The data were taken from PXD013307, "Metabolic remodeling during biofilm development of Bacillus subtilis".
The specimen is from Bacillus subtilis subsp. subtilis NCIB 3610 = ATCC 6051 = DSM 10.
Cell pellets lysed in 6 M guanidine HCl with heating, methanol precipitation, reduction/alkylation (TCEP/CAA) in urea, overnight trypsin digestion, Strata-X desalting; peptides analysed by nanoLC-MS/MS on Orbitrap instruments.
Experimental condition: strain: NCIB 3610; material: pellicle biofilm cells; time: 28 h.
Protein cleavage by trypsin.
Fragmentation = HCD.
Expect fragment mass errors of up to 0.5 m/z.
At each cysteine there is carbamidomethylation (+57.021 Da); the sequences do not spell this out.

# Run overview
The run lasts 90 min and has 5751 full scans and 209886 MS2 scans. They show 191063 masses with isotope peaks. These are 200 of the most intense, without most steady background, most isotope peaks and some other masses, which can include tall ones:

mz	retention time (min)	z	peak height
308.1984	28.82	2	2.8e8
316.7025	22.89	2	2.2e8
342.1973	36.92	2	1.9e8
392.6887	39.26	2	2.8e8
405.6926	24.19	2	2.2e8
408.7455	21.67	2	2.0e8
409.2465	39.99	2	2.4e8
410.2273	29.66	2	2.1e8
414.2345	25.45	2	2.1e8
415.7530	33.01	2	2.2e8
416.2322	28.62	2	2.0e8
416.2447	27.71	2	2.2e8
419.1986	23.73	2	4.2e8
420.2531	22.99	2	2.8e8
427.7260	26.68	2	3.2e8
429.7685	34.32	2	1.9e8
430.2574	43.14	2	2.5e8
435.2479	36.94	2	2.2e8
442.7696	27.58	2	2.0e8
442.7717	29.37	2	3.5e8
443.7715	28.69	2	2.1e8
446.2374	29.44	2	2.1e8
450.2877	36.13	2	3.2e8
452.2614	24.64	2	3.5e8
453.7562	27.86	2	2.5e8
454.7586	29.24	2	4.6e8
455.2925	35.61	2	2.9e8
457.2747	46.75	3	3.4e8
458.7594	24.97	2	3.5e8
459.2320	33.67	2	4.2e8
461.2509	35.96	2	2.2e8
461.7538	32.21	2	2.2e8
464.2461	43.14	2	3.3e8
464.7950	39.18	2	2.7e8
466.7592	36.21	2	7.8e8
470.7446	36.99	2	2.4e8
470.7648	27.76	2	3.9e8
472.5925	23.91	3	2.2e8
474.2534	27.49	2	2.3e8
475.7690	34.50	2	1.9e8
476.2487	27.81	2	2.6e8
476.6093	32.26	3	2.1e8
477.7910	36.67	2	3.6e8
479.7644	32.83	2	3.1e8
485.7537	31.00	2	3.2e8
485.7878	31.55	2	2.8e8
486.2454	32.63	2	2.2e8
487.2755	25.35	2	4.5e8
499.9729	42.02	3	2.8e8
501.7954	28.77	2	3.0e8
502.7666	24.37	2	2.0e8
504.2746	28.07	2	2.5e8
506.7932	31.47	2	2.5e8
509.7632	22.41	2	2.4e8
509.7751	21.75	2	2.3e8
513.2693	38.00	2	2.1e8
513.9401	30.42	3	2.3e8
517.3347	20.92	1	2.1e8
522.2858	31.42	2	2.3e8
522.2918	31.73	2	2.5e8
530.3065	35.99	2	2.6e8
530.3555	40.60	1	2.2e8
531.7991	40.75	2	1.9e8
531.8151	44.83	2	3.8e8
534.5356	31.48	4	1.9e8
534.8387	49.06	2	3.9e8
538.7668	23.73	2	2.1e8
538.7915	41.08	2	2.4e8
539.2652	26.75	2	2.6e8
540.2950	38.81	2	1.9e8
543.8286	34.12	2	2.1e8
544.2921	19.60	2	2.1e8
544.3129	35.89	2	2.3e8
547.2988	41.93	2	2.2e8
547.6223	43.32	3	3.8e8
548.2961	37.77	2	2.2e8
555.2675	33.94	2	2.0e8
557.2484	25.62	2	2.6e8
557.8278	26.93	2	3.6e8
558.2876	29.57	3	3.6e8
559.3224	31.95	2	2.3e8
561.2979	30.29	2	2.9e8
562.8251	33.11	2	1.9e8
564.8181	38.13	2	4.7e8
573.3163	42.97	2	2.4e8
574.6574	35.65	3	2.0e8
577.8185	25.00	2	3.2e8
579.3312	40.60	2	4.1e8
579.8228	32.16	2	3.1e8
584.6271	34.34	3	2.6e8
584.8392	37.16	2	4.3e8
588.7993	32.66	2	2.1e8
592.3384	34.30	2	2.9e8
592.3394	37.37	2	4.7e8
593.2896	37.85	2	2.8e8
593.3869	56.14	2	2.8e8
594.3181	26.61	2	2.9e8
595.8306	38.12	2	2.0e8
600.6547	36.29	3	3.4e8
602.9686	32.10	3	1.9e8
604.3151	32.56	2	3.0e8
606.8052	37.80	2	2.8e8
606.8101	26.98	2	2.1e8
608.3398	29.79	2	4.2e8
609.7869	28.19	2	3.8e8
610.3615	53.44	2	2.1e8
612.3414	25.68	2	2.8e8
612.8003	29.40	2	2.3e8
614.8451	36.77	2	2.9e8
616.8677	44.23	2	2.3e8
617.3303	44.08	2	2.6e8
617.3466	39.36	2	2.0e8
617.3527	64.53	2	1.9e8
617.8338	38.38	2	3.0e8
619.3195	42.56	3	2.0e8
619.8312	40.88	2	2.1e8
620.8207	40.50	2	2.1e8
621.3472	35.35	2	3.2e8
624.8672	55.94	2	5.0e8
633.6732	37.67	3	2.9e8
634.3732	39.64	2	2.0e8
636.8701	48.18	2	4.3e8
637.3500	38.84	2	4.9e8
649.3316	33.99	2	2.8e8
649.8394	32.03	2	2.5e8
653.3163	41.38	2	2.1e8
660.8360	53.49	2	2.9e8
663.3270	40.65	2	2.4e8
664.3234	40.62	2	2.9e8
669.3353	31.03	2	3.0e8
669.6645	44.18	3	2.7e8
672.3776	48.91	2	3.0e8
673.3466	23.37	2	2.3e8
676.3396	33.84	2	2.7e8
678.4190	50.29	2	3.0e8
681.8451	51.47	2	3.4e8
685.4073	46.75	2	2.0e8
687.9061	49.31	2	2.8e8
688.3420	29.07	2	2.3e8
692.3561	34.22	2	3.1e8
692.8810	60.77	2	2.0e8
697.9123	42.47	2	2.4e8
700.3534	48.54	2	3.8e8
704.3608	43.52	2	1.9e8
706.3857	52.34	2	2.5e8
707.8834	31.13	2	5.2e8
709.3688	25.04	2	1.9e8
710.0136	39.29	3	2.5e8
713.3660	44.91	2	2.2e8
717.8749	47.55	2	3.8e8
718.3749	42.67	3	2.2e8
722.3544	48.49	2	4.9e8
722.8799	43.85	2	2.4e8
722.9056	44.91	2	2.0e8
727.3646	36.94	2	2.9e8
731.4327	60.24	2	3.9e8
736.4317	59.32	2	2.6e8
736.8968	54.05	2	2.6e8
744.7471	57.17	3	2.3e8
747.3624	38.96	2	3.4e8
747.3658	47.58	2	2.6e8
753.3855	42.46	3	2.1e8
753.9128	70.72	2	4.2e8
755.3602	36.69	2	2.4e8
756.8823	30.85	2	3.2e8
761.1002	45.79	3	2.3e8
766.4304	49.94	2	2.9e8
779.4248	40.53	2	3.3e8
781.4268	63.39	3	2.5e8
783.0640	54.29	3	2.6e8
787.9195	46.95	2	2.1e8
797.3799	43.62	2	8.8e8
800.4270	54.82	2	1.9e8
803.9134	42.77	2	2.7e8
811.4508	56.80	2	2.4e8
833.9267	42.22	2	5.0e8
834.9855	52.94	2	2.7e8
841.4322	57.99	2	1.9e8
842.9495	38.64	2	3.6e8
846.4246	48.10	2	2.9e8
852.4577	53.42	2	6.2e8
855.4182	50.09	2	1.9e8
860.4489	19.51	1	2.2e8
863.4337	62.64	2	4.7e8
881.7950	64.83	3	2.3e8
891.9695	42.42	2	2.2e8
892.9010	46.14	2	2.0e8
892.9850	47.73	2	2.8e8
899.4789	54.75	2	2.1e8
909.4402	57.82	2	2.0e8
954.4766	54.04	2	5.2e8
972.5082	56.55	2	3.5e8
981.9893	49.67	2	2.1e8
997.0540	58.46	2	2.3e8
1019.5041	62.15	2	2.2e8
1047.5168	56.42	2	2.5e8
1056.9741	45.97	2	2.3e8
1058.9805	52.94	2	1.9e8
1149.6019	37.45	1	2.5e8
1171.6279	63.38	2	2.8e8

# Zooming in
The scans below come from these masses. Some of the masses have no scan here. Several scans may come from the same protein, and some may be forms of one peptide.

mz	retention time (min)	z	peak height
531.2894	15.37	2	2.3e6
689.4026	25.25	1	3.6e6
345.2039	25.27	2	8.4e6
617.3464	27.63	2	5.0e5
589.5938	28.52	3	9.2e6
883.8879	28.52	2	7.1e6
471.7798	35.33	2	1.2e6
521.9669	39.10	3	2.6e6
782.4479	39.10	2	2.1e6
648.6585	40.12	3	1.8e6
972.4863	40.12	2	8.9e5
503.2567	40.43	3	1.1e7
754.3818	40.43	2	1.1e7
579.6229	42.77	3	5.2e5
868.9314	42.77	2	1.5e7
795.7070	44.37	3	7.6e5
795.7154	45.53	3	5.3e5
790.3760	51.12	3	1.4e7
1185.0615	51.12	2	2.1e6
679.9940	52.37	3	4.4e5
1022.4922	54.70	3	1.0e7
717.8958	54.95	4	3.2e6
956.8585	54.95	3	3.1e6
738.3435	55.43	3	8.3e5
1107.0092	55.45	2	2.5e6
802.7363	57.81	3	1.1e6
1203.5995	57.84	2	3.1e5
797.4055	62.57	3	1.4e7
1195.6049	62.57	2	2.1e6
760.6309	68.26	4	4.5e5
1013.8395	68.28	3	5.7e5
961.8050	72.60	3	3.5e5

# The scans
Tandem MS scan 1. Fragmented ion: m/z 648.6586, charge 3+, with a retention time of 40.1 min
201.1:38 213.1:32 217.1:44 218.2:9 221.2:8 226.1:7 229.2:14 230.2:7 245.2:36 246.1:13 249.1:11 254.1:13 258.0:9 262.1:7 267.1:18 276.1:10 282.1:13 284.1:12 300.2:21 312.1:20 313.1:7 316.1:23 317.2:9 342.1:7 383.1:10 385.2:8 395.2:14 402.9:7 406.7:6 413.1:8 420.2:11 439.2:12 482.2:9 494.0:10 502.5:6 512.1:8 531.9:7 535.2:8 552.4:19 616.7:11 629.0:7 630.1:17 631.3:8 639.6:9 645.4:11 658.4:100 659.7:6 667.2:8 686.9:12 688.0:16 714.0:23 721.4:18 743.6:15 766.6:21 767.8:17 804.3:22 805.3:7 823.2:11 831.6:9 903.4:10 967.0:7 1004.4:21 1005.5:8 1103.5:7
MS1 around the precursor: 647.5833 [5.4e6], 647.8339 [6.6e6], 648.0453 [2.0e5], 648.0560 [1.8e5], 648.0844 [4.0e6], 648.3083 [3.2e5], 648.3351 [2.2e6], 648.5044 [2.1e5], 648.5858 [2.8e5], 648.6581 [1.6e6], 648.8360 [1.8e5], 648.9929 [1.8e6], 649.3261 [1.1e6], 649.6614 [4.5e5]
Peptide candidates:
- EAVLSEPDVTVHDLYEK (near certain)
From: Uncharacterized NAD(P)H oxidoreductase YdeQ (ydeQ, P96674)
Assigned peaks:
mz,ion
201.1,b2
258.0,y2-H2O
276.1,y2
282.1,b3-H2O
300.2,b3
385.2,a4
395.2,b4-H2O
402.9,y6 2+
413.1,b4
439.2,y3
482.2,b5-H2O or y12 3+
535.2,y4-NH3
552.4,y9 2+ or y4
639.6,b12 2+
658.4,y11 2+
667.2,y5
688.0,b13-H2O 2+
766.6,y13 2+
804.3,y6
805.3,y6 M+1
823.2,y14 2+
903.4,y7
1004.4,y8
1005.5,y8 M+1
1103.5,y9

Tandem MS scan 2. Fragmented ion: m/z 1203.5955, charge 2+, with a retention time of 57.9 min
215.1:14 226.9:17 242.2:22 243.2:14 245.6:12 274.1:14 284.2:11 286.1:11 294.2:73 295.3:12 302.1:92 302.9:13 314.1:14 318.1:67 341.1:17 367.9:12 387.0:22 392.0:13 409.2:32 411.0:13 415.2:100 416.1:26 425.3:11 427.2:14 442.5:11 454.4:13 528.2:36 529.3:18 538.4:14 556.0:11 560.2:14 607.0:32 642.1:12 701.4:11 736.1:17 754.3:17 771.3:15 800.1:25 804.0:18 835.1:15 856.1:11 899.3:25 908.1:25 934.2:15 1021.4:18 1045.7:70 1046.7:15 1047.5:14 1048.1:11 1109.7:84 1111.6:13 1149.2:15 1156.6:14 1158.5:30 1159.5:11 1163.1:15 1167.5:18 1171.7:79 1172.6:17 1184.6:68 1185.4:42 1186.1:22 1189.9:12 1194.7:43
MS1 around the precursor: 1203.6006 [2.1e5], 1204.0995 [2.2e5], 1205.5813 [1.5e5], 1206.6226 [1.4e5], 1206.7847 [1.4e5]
Peptide candidates:
- TAEIINEYLHLPIVEM[Oxidation]DDFK (near certain)
From: Uncharacterized phosphatase PhoE (phoE, O07617)
Assigned peaks:
mz,ion
274.1,a3
284.2,b3-H2O
294.2,y2
302.1,b3
409.2,y3
415.2,b4
416.1,b4 M+1
528.2,b5
754.3,b7-NH3
771.3,b7
899.3,y7
1047.5,b9
1109.7,y9
1156.6,a10
1167.5,b10-NH3
1184.6,b10
1194.7,precursor-H2O 2+

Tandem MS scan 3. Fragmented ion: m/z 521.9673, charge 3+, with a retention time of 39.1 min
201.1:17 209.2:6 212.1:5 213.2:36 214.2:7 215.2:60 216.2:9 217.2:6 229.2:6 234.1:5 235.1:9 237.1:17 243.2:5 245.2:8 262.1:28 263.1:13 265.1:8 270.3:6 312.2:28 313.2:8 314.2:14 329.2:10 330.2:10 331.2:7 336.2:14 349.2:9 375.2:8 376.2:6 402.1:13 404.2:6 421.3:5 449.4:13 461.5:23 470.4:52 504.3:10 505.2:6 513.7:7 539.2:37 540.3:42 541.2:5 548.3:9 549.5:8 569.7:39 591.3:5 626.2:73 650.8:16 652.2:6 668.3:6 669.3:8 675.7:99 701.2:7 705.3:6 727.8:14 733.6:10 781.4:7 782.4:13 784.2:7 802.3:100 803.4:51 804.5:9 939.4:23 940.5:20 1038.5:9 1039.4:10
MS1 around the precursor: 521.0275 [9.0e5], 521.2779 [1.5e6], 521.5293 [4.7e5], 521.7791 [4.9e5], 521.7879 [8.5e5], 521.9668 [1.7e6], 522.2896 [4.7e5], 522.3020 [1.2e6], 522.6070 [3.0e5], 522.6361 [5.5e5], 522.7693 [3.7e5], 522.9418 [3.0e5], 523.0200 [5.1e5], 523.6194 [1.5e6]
Peptide candidates:
- TLVLVVHPNIESSR (near certain)
From: Uncharacterized NAD(P)H oxidoreductase YdeQ (ydeQ, P96674)
Assigned peaks:
mz,ion
215.2,b2
245.2,y2-NH3
262.1,y2
314.2,b3
349.2,y3
402.1,y7 2+
421.3,b8-H2O 2+
470.4,y8 2+
569.7,y10 2+
591.3,y5
626.2,y11 2+
675.7,y12 2+
705.3,y6
802.3,y7
803.4,y7 M+1
939.4,y8
1038.5,y9

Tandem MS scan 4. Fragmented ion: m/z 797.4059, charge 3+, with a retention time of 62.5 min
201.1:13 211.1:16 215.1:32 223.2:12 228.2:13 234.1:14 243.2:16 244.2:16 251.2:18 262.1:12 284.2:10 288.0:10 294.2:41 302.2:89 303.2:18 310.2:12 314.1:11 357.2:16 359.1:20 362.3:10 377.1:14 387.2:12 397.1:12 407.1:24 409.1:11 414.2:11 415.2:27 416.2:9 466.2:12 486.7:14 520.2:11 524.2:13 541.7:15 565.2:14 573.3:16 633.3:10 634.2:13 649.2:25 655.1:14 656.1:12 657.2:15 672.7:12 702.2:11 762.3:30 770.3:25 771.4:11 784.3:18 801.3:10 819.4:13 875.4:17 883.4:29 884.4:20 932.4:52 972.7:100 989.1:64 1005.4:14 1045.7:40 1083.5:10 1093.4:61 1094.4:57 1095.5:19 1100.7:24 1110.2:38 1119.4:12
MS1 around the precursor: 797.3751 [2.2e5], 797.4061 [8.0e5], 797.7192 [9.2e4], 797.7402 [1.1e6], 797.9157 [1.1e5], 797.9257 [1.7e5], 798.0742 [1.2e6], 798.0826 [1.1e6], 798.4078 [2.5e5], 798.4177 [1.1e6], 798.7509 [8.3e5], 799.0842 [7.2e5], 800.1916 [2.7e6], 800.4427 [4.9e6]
Relative to scan 2, this peptide measures about 15.98 Da lighter. Shared peaks include scan 2's b3, b4, y2 and y3. Shifted by that mass: that scan's y7 to 883.4, y9 to 1093.4.
Peptide candidates:
- TAEIINEYLHLPIVEMDDFK (near certain)
From: Uncharacterized phosphatase PhoE (phoE, O07617)
Assigned peaks:
mz,ion
294.2,y2
302.2,b3
387.2,a4
397.1,b4-H2O
409.1,y3
415.2,b4
416.2,b4 M+1
524.2,y4
649.2,b11 2+
655.1,y5
784.3,y6
875.4,y14 2+
883.4,y7
884.4,y7 M+1
932.4,y15 2+
1093.4,y9

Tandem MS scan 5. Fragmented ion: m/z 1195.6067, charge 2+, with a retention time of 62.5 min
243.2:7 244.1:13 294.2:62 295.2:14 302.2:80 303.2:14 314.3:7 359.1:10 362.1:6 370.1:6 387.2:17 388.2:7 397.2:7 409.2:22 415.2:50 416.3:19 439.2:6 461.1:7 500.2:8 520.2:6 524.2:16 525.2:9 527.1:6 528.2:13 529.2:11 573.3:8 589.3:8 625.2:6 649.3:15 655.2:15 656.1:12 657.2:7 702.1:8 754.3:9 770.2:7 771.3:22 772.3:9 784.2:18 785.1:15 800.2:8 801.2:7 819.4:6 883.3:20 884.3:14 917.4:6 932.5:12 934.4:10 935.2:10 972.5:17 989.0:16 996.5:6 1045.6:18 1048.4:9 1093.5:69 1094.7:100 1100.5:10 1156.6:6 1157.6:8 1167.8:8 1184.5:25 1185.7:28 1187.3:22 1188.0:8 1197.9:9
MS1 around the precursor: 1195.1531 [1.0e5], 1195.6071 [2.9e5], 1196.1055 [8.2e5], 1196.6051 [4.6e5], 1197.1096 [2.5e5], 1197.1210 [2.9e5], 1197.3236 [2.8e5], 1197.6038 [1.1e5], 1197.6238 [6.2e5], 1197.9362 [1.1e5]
The same neutral mass as scan 4, at another charge and at about the same time. The peaks in common include that scan's b11 2+, y2, y3, y4, y5, y6, y7 and y9.
Peptide candidates:
- TAEIINEYLHLPIVEMDDFK (near certain)
From: Uncharacterized phosphatase PhoE (phoE, O07617)
Assigned peaks:
mz,ion
294.2,y2
302.2,b3
387.2,a4
397.2,b4-H2O
409.2,y3
415.2,b4
416.3,b4 M+1
500.2,a5
524.2,y4
528.2,b5
625.2,b6-NH3
649.3,b11 2+
655.2,y5
754.3,b7-NH3
771.3,b7
772.3,b7 M+1
784.2,y6
883.3,y7
884.3,y7 M+1
917.4,b8-NH3
934.4,b8
996.5,y8
1093.5,y9
1156.6,a10
1184.5,b10

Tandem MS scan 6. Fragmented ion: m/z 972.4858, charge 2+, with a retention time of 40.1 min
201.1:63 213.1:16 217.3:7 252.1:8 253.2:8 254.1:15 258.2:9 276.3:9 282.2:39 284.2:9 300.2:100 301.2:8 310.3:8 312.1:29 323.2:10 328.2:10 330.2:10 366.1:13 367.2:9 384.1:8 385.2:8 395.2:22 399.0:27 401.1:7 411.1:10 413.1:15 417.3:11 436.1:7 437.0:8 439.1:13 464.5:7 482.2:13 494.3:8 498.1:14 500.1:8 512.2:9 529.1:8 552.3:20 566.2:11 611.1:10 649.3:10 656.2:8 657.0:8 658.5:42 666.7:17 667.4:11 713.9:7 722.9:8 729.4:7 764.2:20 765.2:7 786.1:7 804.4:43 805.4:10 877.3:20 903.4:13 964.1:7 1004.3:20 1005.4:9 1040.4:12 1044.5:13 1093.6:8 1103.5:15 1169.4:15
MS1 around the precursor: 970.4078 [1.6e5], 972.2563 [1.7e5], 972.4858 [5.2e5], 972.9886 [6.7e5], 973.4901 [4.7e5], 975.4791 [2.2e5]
Same neutral mass as scan 1, at another charge and at about the same time. Recurring here: that scan's b3, b4, y3, y5, y6, y7, y9 and y11 2+.
Peptide candidates:
- EAVLSEPDVTVHDLYEK (near certain)
From: Uncharacterized NAD(P)H oxidoreductase YdeQ (ydeQ, P96674)
Assigned peaks:
mz,ion
201.1,b2
282.2,b3-H2O
300.2,b3
395.2,b4-H2O
413.1,b4
439.1,y3
482.2,b5-H2O
500.1,b5
552.3,y4
649.3,y5-H2O or y11-H2O 2+
658.5,y11 2+
667.4,y5
713.9,y12-H2O 2+
722.9,y12 2+
804.4,y6
805.4,y6 M+1
903.4,y7
1103.5,y9

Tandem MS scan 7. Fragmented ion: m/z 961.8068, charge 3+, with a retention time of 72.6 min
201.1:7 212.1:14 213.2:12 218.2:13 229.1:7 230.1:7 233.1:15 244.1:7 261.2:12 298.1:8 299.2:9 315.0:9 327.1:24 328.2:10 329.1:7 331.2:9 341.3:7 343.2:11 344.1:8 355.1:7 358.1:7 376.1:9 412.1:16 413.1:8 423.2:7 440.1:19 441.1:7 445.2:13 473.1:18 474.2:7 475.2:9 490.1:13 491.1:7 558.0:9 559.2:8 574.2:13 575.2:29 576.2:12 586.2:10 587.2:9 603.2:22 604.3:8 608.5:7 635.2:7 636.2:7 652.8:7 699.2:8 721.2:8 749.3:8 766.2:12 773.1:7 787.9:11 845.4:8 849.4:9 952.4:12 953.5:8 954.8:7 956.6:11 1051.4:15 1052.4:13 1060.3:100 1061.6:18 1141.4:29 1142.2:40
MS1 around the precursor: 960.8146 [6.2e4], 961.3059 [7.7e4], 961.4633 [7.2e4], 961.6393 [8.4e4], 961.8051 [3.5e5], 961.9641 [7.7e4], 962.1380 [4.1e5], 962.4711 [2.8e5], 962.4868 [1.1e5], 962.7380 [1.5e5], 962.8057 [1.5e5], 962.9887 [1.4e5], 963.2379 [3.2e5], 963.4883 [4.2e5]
Peptide candidates:
- YPDNIYPNMETLEELTDRLMGGLAK (near certain)
From: Uncharacterized phosphatase PhoE (phoE, O07617)
Assigned peaks:
mz,ion
201.1,y2-NH3
218.2,y2
233.1,a2
261.2,b2
331.2,y3
358.1,b3-H2O
376.1,b3
423.2,y8 2+
445.2,y5
473.1,b4-NH3
474.2,b4-NH3 M+1
490.1,b4
575.2,a5
586.2,b5-NH3
603.2,b5
604.3,b5 M+1
749.3,b6-NH3
766.2,b6
1061.6,y10
1141.4,y20 2+

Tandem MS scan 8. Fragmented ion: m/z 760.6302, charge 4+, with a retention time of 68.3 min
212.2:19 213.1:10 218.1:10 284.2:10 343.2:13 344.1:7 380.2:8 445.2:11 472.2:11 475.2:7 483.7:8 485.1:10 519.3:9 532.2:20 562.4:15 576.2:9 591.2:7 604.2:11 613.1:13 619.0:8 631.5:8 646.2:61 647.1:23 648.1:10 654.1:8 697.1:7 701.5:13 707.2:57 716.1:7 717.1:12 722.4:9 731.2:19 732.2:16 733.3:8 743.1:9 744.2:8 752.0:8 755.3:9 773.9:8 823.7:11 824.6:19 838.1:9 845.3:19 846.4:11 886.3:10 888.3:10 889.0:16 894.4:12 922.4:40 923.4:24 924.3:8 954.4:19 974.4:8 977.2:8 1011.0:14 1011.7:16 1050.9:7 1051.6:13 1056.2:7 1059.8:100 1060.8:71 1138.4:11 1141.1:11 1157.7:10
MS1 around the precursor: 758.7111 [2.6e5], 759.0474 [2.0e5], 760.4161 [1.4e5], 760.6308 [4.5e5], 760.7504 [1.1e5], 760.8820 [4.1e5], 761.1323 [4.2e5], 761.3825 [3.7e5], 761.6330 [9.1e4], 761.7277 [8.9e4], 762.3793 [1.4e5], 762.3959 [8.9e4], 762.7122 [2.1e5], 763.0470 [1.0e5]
Relative to scan 7, this peptide measures about 156.09 Da heavier. Shared peaks include scan 7's y2, y5 and y20 2+. Moved by the same mass: scan 7's b3 to 532.2 (b4 here), b4 to 646.2 (b5 here), b6 to 922.4 (b7 here).
Peptide candidates:
- RYPDNIYPNMETLEELTDRLMGGLAK (near certain)
From: Uncharacterized phosphatase PhoE (phoE, O07617)
Assigned peaks:
mz,ion
218.1,y2
380.2,b6 2+
445.2,y5
532.2,b4
576.2,y6
646.2,b5
647.1,b5 M+1
697.1,b11 2+
707.2,y19 3+
717.1,y13 2+
773.9,y14 2+
845.3,y8
846.4,y8 M+1
888.3,y16 2+
894.4,a7
922.4,b7
923.4,b7 M+1
954.4,y17 2+
1011.0,y18 2+
1059.8,y19 2+
1141.1,y20 2+
1157.7,y11-NH3

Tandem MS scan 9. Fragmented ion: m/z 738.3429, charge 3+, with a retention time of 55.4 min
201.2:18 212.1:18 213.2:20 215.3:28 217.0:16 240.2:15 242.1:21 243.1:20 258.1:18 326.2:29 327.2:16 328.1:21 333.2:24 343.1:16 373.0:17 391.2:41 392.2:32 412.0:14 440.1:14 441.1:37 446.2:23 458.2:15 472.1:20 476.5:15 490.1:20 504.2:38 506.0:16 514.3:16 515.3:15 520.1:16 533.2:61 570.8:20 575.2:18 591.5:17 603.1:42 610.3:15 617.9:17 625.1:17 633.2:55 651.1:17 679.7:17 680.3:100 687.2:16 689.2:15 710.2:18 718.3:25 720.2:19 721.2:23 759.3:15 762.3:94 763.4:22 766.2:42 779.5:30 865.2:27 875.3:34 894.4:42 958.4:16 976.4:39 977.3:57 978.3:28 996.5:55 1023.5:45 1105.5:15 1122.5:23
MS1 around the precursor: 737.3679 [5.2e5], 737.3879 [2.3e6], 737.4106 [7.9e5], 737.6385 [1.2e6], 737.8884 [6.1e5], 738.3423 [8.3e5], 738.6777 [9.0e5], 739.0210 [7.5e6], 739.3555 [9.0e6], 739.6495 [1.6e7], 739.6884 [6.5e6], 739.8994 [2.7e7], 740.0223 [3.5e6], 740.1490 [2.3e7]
Against scan 7, this peptide measures about 670.39 Da lighter. Shared peaks include scan 7's b4, b5 and b6. Shifted by that mass: that scan's y10 to 391.2 (y3 here).
Peptide candidates:
- YPDNIYPNMETLEELTDR (near certain)
From: Uncharacterized phosphatase PhoE (phoE, O07617)
Assigned peaks:
mz,ion
391.2,y3
472.1,b4-H2O
490.1,b4
504.2,y4
575.2,a5
603.1,b5
633.2,y5
762.3,y6
763.4,y6 M+1
766.2,b6
875.3,y7
958.4,y8-H2O
976.4,y8
977.3,b8
978.3,b8 M+1
1105.5,y9

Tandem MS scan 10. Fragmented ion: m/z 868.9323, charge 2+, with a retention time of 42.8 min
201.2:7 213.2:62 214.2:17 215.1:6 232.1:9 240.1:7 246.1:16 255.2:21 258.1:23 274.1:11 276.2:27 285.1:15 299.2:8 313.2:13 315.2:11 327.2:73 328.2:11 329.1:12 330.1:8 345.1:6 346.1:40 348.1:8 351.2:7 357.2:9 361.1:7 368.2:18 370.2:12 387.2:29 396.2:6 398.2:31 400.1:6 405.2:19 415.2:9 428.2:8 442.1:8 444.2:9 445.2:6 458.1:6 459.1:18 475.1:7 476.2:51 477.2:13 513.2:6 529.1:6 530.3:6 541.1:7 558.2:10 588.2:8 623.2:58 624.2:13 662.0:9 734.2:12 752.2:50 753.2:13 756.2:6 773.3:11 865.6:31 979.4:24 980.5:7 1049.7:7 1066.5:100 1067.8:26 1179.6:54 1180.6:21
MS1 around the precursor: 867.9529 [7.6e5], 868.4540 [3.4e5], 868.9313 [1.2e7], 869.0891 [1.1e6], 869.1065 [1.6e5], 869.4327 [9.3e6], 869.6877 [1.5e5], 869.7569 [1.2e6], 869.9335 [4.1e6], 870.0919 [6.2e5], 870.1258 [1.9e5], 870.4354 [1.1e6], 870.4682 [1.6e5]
Peptide candidates:
- LVNACLSNIEFAEEK (near certain)
From: Uncharacterized phosphatase PhoE (phoE, O07617)
Assigned peaks:
mz,ion
213.2,b2
258.1,y2-H2O
276.2,y2
299.2,a3
327.2,b3
370.2,a4
387.2,y3-H2O
398.2,b4
405.2,y3
476.2,y4
477.2,y4 M+1
530.3,a5
541.1,b5-NH3
558.2,b5
623.2,y5
624.2,y5 M+1
752.2,y6
753.2,y6 M+1
865.6,y7
979.4,y8
980.5,y8 M+1
1066.5,y9
1179.6,y10
1180.6,y10 M+1

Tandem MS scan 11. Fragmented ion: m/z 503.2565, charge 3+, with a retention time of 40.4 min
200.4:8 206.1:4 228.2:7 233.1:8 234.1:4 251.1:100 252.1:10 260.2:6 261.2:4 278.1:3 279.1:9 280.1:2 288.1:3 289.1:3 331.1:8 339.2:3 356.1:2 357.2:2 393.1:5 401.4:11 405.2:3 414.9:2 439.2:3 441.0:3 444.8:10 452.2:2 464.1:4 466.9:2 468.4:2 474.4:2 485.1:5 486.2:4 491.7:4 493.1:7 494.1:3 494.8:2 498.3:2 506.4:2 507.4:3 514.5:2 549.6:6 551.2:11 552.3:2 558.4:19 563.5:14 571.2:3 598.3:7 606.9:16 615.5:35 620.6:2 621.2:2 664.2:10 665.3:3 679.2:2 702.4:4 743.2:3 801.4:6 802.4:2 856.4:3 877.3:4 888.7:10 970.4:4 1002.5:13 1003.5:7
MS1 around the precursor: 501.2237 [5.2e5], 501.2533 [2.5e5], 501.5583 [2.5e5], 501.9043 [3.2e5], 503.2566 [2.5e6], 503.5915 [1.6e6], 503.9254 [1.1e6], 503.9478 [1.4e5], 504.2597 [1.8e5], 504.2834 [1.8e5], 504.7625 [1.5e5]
Peptide candidates:
- DYNINSHLSGFIK (near certain)
From: Uncharacterized phosphatase PhoE (phoE, O07617)
Assigned peaks:
mz,ion
233.1,y4 2+
251.1,a2
260.2,y2
279.1,b2
393.1,b3
401.4,y7 2+
444.8,y8 2+
464.1,y4
551.2,y5
552.3,y5 M+1
558.4,y10 2+
615.5,y11 2+
664.2,y6
665.3,y6 M+1
801.4,y7
802.4,y7 M+1
1002.5,y9
1003.5,y9 M+1

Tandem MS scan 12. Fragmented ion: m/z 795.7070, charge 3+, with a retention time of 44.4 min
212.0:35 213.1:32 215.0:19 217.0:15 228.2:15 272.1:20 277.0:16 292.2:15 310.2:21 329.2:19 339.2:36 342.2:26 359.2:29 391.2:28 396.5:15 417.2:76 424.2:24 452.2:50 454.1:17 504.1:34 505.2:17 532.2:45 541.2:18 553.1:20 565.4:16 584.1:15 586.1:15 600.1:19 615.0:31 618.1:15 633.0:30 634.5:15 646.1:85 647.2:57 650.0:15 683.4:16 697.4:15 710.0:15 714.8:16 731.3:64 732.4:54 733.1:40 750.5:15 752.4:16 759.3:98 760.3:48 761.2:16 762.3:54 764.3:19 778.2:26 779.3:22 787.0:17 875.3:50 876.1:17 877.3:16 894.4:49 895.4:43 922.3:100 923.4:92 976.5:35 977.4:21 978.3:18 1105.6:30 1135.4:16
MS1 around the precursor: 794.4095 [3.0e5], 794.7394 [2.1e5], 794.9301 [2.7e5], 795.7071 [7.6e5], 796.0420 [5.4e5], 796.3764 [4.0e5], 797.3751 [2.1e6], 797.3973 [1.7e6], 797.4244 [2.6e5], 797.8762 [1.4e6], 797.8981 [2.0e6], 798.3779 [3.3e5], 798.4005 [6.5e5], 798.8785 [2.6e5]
Against scan 9, the neutral mass is about 172.09 Da heavier. Recurring here: scan 9's y3, y4, y5, y6, y7, y8 and y9.
Peptide candidates:
- RYPDNIYPNM[Oxidation]ETLEELTDR (near certain)
From: Uncharacterized phosphatase PhoE (phoE, O07617)
Assigned peaks:
mz,ion
272.1,y2-H2O
292.2,a2
391.2,y3
417.2,b3
504.1,y4
532.2,b4
553.1,y9 2+
633.0,y5
646.1,b5
759.3,b6
760.3,b6 M+1
762.3,y6
875.3,y7
876.1,y7 M+1
922.3,b7
976.5,y8
977.4,y8 M+1
1105.6,y9

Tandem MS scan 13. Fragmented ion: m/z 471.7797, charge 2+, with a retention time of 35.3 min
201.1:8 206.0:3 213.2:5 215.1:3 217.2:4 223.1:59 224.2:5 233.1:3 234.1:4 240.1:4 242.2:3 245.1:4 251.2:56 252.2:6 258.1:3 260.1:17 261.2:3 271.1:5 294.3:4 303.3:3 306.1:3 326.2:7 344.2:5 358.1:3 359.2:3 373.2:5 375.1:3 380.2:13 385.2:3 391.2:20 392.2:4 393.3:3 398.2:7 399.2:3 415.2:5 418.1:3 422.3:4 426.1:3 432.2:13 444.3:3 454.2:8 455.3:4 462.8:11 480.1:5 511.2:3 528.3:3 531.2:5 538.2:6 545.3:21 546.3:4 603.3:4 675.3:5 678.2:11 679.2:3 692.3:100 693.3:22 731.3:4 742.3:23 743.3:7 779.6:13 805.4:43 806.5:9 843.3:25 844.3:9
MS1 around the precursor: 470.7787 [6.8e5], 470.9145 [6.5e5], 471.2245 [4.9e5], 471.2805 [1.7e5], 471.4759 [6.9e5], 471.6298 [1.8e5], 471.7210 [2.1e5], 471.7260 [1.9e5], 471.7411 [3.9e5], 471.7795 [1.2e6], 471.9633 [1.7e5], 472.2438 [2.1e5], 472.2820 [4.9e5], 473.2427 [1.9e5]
Peptide candidates:
- HLFLGSLR (near certain)
From: Uncharacterized protein YueI (yueI, O32092)
Assigned peaks:
mz,ion
223.1,a2
233.1,b2-H2O
251.2,b2
271.1,y2-NH3
358.1,y3-NH3
375.1,y3
380.2,b3-H2O
398.2,b3
415.2,y4-NH3
432.2,y4
462.8,precursor-H2O 2+
511.2,b4
528.3,y5-NH3
545.3,y5
546.3,y5 M+1
692.3,y6
693.3,y6 M+1
805.4,y7
806.5,y7 M+1

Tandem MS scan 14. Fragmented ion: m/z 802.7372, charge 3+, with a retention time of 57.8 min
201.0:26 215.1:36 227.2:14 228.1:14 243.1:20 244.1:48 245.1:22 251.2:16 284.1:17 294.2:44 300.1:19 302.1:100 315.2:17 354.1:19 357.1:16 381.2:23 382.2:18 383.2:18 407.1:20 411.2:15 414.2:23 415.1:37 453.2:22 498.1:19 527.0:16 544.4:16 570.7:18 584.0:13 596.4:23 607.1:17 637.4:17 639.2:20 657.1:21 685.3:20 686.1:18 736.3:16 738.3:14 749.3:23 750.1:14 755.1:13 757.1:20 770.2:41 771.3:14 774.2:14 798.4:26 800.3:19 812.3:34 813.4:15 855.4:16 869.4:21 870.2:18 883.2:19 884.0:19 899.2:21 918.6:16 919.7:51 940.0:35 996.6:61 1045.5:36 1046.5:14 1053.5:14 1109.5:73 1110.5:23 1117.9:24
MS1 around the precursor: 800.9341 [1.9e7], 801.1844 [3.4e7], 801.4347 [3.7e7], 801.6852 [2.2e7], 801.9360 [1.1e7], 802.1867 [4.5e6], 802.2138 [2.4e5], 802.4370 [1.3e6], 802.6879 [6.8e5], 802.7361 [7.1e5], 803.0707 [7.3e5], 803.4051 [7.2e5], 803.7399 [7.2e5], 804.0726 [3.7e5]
Same neutral mass as scan 2, in a different charge state and at about the same time. The peaks in common include that scan's b3, b4, y2 and y9.
Peptide candidates:
- TAEIINEYLHLPIVEM[Oxidation]DDFK (near certain)
From: Uncharacterized phosphatase PhoE (phoE, O07617)
Assigned peaks:
mz,ion
284.1,b3-H2O
294.2,y2
302.1,b3
415.1,b4
800.3,y6
883.2,y14 2+
940.0,y15 2+
996.6,y16 2+
1109.5,y9
1110.5,y9 M+1
1117.9,y18 2+

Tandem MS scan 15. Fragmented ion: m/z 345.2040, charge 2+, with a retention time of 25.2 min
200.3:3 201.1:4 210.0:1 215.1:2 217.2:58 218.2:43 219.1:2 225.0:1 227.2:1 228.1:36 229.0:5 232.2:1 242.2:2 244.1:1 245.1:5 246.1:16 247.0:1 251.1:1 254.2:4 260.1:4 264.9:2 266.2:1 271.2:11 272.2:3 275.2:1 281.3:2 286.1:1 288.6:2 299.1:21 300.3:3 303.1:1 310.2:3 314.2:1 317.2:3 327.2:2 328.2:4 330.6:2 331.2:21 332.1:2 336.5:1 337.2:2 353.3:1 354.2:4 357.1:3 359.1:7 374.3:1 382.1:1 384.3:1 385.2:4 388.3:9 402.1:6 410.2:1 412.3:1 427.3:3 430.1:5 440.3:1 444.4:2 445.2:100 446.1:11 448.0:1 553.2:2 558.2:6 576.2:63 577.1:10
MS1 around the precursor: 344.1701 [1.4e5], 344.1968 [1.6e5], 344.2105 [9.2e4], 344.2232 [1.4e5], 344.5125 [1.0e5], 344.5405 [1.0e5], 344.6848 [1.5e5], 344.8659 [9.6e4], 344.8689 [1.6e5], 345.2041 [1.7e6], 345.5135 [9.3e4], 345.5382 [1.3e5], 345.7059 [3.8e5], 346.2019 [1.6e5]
Peptide candidates:
- LMGGLAK (near certain)
From: Uncharacterized phosphatase PhoE (phoE, O07617)
Assigned peaks:
mz,ion
201.1,y2-NH3
217.2,a2
245.1,b2
331.2,y3
359.1,b4
388.3,y4
445.2,y5
446.1,y5 M+1
576.2,y6
577.1,y6 M+1

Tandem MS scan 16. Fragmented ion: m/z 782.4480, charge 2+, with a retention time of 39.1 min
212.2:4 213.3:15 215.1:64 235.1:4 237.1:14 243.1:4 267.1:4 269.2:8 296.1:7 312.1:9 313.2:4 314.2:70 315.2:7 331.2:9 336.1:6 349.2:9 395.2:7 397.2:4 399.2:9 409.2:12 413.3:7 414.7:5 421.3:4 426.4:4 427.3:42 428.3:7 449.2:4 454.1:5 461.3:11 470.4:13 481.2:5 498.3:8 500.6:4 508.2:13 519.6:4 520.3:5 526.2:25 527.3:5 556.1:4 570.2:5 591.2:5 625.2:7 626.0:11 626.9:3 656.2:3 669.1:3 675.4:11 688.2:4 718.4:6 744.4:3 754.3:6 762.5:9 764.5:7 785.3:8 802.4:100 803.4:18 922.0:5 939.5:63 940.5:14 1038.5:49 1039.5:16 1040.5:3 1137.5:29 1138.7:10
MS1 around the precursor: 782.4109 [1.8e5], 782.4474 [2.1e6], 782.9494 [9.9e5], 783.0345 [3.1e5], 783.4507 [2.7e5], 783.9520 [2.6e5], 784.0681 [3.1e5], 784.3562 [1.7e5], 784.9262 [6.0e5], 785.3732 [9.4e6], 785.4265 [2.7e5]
The same neutral mass as scan 3, in a different charge state and at about the same time. Shared peaks include that scan's y3, y5, y7, y8, y8 2+, y9, y11 2+ and y12 2+.
Peptide candidates:
- TLVLVVHPNIESSR (near certain)
From: Uncharacterized NAD(P)H oxidoreductase YdeQ (ydeQ, P96674)
Assigned peaks:
mz,ion
215.1,b2
296.1,b3-H2O
314.2,b3
331.2,y3-H2O
349.2,y3
399.2,a4
409.2,b4-H2O
427.3,b4
428.3,b4 M+1
461.3,y8-H2O 2+ or y4-NH3
470.4,y8 2+
498.3,a5
508.2,b5-H2O
526.2,b5
527.3,b5 M+1
591.2,y5
626.0,y11 2+
675.4,y12 2+
762.5,b7
785.3,y7-NH3
802.4,y7
803.4,y7 M+1
939.5,y8
940.5,y8 M+1
1038.5,y9
1039.5,y9 M+1
1137.5,y10
1138.7,y10 M+1

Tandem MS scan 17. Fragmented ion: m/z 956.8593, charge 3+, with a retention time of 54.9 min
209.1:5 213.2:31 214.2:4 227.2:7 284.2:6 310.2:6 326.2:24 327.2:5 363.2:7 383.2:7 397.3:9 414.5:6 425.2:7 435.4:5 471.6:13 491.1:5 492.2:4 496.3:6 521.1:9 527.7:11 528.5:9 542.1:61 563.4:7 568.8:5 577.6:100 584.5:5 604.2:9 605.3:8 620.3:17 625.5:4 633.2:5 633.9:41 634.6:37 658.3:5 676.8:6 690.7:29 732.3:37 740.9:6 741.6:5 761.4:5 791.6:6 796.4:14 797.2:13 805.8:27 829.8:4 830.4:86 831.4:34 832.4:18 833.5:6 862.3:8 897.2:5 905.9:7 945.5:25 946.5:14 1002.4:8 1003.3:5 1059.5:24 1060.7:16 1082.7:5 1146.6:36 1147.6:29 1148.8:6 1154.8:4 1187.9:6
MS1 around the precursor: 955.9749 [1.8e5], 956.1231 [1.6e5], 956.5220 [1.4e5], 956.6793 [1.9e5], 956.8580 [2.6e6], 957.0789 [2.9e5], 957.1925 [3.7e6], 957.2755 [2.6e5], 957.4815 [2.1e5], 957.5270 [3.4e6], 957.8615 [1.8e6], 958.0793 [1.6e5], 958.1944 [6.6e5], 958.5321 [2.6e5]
Peptide candidates:
- VLIVAHGAAIHALLTEISGGDPELQSTR (near certain)
From: Uncharacterized phosphatase PhoE (phoE, O07617)
Assigned peaks:
mz,ion
213.2,b2
326.2,b3
363.2,y3
397.3,a4
425.2,b4
496.3,b5
542.1,b11 2+
577.6,b12 2+
604.2,b18 3+ or y5
633.9,b13 2+
690.7,b14 2+
740.9,b15 2+
761.4,b8
796.4,b16-H2O 2+
805.8,b16 2+
830.4,y7
831.4,y7 M+1
862.3,b17 2+
945.5,y8
946.5,y8 M+1
1002.4,y9
1003.3,y9 M+1
1059.5,y10
1082.7,b11
1146.6,y11
1147.6,y11 M+1

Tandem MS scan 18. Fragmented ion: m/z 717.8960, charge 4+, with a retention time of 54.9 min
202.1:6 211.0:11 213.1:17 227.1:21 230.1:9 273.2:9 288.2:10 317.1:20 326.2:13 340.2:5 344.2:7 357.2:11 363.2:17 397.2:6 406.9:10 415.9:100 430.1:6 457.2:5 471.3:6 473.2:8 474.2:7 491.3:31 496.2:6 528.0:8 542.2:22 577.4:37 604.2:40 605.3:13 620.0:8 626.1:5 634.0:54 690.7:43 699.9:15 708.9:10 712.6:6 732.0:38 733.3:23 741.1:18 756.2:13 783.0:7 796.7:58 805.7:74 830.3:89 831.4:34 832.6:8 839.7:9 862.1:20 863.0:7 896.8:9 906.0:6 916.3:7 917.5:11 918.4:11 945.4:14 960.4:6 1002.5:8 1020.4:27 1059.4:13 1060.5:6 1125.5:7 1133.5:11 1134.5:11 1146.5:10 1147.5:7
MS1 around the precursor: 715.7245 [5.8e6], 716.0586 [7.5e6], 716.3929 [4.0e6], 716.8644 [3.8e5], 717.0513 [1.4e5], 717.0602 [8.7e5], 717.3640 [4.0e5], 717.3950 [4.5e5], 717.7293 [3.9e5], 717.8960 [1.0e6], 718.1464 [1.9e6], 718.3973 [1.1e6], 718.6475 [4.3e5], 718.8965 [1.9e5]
The same neutral mass as scan 17, at another charge and at about the same time. The peaks in common include scan 17's b16 2+, b17 2+, y3, y7, y8, y9, y10 and y11.
Peptide candidates:
- VLIVAHGAAIHALLTEISGGDPELQSTR (near certain)
From: Uncharacterized phosphatase PhoE (phoE, O07617)
Assigned peaks:
mz,ion
213.1,b2
317.1,b6 2+
326.2,b3
363.2,y3
397.2,a4
415.9,y7 2+
491.3,y4
496.2,b5
577.4,b12 2+
604.2,y5
605.3,y5 M+1
634.0,b13 2+
690.7,b14 2+
732.0,b15-H2O 2+
733.3,y6
741.1,b15 2+
796.7,b16-H2O 2+
805.7,b16 2+
830.3,y7
831.4,y7 M+1
862.1,b17 2+
945.4,y8
1002.5,y9
1020.4,b21 2+
1059.4,y10
1060.5,y10 M+1
1133.5,b23 2+
1146.5,y11
1147.5,y11 M+1

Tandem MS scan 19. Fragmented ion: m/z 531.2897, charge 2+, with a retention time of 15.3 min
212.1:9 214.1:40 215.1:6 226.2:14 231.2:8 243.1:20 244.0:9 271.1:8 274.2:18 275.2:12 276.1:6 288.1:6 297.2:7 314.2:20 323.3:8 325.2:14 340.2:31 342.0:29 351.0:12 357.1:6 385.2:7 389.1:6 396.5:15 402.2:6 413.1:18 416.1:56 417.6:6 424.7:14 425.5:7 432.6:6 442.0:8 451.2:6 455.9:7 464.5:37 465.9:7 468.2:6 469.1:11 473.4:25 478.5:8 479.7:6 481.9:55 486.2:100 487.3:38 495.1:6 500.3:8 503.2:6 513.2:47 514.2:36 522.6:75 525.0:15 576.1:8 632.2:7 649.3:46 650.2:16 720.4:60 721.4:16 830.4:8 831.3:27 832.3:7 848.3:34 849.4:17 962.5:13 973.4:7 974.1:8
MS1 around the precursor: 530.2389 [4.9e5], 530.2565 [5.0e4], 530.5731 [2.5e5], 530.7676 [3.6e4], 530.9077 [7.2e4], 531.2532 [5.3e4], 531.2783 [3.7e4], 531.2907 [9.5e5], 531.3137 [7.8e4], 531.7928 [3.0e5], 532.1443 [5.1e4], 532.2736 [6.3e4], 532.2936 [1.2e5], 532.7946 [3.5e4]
Peptide candidates:
- VNQAYPNKK (near certain)
From: Uncharacterized phosphatase PhoE (phoE, O07617)
Assigned peaks:
mz,ion
214.1,b2
275.2,y2
314.2,a3
325.2,y5 2+ or b3-NH3
342.0,b3
385.2,a4
389.1,y3
413.1,b4
424.7,y7 2+
468.2,y4-H2O
469.1,y4-NH3
481.9,y8 2+
486.2,y4
487.3,y4 M+1
522.6,precursor-H2O 2+
576.1,b5
632.2,y5-NH3
649.3,y5
650.2,y5 M+1
720.4,y6
721.4,y6 M+1
830.4,y7-H2O
831.3,y7-NH3
832.3,y7-NH3 M+1
848.3,y7
849.4,y7 M+1
962.5,y8

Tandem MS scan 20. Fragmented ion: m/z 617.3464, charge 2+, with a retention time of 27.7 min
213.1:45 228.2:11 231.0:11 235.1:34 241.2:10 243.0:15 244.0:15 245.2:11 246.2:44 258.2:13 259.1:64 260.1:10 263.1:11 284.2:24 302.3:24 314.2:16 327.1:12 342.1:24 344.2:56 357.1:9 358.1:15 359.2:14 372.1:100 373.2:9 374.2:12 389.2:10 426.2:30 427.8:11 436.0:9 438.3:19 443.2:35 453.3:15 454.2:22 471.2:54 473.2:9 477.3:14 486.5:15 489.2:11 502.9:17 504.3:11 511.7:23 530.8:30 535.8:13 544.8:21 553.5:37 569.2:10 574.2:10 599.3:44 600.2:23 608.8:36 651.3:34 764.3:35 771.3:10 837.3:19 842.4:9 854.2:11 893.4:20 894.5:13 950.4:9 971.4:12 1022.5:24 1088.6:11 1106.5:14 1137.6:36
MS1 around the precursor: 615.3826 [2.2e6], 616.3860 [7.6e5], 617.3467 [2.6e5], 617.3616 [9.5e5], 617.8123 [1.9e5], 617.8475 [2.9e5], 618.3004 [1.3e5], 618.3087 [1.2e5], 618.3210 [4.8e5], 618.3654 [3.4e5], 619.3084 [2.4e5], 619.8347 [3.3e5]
Peptide candidates: none found

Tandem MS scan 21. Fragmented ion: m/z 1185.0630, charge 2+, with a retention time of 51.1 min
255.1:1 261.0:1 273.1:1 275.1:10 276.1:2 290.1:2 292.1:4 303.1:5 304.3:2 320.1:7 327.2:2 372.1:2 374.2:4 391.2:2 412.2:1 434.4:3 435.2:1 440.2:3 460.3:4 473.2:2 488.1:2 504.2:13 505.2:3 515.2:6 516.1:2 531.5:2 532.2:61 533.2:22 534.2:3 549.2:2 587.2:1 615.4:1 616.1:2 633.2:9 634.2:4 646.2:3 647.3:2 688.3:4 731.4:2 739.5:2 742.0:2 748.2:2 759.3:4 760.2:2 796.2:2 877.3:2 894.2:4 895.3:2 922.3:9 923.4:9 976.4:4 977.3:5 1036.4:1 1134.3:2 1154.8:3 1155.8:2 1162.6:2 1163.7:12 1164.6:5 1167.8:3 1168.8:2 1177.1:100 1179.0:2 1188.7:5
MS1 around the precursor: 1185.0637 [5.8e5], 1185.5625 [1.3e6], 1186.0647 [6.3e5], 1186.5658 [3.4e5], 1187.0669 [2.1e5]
Against scan 12, the neutral mass is about 15.99 Da lighter. Shared peaks include that scan's b4, b5, b6, b7, y3, y4, y5 and y8.
Peptide candidates:
- RYPDNIYPNMETLEELTDR (near certain)
From: Uncharacterized phosphatase PhoE (phoE, O07617)
Assigned peaks:
mz,ion
292.1,a2
303.1,b2-NH3
320.1,b2
374.2,y3-NH3
391.2,y3
504.2,y4
505.2,y4 M+1
515.2,b4-NH3
516.1,b4-NH3 M+1
532.2,b4
533.2,b4 M+1
633.2,y5
634.2,y5 M+1
646.2,b5
731.4,a6
759.3,b6
760.2,b6 M+1
922.3,b7
976.4,y8

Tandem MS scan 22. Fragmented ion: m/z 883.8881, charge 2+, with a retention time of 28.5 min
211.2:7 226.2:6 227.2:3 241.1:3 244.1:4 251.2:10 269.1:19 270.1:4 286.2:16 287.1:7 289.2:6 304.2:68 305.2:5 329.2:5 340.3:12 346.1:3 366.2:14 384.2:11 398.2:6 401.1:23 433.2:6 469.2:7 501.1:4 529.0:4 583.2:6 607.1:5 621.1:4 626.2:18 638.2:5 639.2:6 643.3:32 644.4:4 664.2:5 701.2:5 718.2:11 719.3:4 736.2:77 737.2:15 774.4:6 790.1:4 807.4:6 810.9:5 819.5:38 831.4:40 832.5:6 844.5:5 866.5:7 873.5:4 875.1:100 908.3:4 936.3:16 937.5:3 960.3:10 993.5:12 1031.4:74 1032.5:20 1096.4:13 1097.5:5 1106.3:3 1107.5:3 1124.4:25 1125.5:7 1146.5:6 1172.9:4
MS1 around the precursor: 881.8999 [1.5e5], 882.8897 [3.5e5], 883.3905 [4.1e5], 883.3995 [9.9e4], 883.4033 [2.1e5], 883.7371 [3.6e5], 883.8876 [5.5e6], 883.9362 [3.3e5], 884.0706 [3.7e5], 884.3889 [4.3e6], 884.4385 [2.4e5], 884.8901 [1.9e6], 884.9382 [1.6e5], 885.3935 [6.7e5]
Peptide candidates:
- ERDYGDAEGMPLEER (near certain)
From: Uncharacterized phosphatase PhoE (phoE, O07617)
Assigned peaks:
mz,ion
269.1,b2-NH3
286.2,b2
304.2,y2
384.2,b3-NH3
401.1,b3
433.2,y3
621.1,b5
626.2,y5-NH3
643.3,y5
644.4,y5 M+1
718.2,b6-H2O
736.2,b6
737.2,b6 M+1
774.4,y6
807.4,b7
819.5,y14 2+
831.4,y7
832.5,y7 M+1
875.1,precursor-H2O 2+
908.3,a8
936.3,b8
937.5,b8 M+1
960.3,y8
993.5,b9
1031.4,y9
1032.5,y9 M+1
1096.4,a10
1106.3,b10-H2O
1124.4,b10
1125.5,b10 M+1
1146.5,y10

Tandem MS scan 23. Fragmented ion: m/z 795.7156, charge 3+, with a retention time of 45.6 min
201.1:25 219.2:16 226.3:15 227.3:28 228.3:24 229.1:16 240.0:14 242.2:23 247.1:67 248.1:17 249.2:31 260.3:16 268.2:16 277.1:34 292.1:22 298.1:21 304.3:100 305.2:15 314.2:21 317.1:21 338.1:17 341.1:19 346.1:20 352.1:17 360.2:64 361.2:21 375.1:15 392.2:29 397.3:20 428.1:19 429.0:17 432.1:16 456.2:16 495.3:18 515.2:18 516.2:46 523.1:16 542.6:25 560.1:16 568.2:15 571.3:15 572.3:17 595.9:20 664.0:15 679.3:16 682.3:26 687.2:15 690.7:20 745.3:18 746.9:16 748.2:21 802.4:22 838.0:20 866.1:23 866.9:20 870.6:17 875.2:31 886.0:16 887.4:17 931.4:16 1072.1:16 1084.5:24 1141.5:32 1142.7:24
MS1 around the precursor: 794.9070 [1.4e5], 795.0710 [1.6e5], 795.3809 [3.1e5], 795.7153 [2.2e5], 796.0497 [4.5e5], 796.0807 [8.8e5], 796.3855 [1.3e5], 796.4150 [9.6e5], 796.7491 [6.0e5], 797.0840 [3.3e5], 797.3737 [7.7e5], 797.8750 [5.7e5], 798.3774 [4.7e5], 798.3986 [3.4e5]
Peptide candidates:
- MDLYLQQGMYGPLETKPDER as its M+1 isotope (near certain)
From: Uncharacterized protein YueI (yueI, O32092)
Assigned peaks:
mz,ion
247.1,b2
304.3,y2
360.2,b3
361.2,b3 M+1
516.2,y4
523.1,b4
571.3,y10 2+
745.3,y6
746.9,y13 2+ or b13-H2O 2+
875.2,y15 2+
931.4,y16 2+ or b8-H2O
1084.5,y9
1141.5,y10
1142.7,y10 M+1

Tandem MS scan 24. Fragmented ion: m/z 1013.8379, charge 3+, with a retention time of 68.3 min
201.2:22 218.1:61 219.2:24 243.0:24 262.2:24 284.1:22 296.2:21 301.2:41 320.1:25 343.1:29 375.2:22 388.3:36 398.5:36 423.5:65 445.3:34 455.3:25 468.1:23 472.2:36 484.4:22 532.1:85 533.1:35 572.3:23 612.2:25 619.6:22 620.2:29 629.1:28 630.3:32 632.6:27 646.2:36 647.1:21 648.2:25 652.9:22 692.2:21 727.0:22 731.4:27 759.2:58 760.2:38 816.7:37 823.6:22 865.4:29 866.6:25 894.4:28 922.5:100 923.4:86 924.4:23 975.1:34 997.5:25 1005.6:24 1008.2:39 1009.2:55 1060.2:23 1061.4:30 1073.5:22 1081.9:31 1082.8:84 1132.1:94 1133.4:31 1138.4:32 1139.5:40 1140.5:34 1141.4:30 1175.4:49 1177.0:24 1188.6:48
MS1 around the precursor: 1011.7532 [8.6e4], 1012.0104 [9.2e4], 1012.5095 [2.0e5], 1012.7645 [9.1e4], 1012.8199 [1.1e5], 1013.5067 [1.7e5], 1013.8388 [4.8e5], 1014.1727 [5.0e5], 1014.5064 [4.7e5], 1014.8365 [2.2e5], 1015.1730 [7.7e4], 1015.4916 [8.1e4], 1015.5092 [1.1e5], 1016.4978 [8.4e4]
Same neutral mass as scan 8, in a different charge state and at about the same time. The peaks in common include scan 8's b4, b5, b7, y2 and y5.
Peptide candidates:
- RYPDNIYPNMETLEELTDRLMGGLAK (near certain)
From: Uncharacterized phosphatase PhoE (phoE, O07617)
Assigned peaks:
mz,ion
201.2,y2-NH3
218.1,y2
320.1,b2
388.3,y4
423.5,y8 2+
445.3,y5
532.1,b4
533.1,b4 M+1
646.2,b5
731.4,a6
759.2,b6
894.4,a7
922.5,b7
1061.4,y10
1133.4,b9

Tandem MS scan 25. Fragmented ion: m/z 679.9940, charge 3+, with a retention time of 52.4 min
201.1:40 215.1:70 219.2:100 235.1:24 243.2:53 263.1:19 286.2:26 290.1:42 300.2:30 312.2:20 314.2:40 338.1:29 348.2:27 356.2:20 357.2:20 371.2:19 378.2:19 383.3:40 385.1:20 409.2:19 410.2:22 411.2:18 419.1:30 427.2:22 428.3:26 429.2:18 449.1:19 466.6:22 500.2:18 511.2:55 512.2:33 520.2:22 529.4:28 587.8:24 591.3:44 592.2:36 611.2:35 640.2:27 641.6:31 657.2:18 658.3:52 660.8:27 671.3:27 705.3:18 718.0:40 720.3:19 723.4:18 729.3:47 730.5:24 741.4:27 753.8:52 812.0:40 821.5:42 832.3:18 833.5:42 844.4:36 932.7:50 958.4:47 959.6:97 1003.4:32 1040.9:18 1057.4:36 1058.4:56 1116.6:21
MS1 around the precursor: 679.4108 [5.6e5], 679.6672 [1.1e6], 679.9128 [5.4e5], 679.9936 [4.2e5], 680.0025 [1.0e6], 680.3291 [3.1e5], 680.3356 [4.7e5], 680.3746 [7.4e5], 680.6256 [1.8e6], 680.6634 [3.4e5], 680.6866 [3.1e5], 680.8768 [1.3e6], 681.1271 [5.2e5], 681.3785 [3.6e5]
Peptide candidates: unassigned

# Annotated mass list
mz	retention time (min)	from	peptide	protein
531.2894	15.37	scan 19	VNQAYPNKK	phoE
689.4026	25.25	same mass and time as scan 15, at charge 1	LMGGLAK	phoE
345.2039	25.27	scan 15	LMGGLAK	phoE
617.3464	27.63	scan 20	unassigned	-
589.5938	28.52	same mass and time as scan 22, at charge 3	ERDYGDAEGMPLEER	phoE
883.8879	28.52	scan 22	ERDYGDAEGMPLEER	phoE
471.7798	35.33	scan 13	HLFLGSLR	yueI
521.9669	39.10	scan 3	TLVLVVHPNIESSR	ydeQ
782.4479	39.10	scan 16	TLVLVVHPNIESSR	ydeQ
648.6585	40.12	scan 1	EAVLSEPDVTVHDLYEK	ydeQ
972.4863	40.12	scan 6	EAVLSEPDVTVHDLYEK	ydeQ
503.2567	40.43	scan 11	DYNINSHLSGFIK	phoE
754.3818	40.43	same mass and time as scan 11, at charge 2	DYNINSHLSGFIK	phoE
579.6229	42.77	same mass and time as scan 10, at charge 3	LVNACLSNIEFAEEK	phoE
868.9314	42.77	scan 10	LVNACLSNIEFAEEK	phoE
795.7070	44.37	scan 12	RYPDNIYPNM[Oxidation]ETLEELTDR	phoE
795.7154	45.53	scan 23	MDLYLQQGMYGPLETKPDER as its M+1 isotope	yueI
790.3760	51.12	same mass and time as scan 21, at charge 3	RYPDNIYPNMETLEELTDR	phoE
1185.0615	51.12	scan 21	RYPDNIYPNMETLEELTDR	phoE
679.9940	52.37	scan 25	unassigned	-
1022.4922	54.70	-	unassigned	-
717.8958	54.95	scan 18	VLIVAHGAAIHALLTEISGGDPELQSTR	phoE
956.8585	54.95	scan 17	VLIVAHGAAIHALLTEISGGDPELQSTR	phoE
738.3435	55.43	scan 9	YPDNIYPNMETLEELTDR	phoE
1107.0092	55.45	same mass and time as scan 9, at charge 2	YPDNIYPNMETLEELTDR	phoE
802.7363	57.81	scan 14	TAEIINEYLHLPIVEM[Oxidation]DDFK	phoE
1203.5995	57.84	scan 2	TAEIINEYLHLPIVEM[Oxidation]DDFK	phoE
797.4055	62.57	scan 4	TAEIINEYLHLPIVEMDDFK	phoE
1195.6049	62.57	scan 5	TAEIINEYLHLPIVEMDDFK	phoE
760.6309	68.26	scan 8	RYPDNIYPNMETLEELTDRLMGGLAK	phoE
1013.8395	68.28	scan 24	RYPDNIYPNMETLEELTDRLMGGLAK	phoE
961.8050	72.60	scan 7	YPDNIYPNMETLEELTDRLMGGLAK	phoE

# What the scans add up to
- Scans 1, 3, 6 and 16: 2 peptides of Uncharacterized NAD(P)H oxidoreductase YdeQ (ydeQ, P96674). These scans cover residues 6-19 and 26-42 of its 197 residues.
- Scans 2, 4, 5, 7, 8, 9, 10, 11, 12, 14, 15, 17, 18, 19, 21, 22 and 24: 11 peptides of Uncharacterized phosphatase PhoE (phoE, O07617). These scans cover residues 62-96, 99-176 and 181-193 of its 193 residues.
- Scans 13 and 23: 2 peptides of Uncharacterized protein YueI (yueI, O32092). These scans cover residues 6-33 of its 132 residues.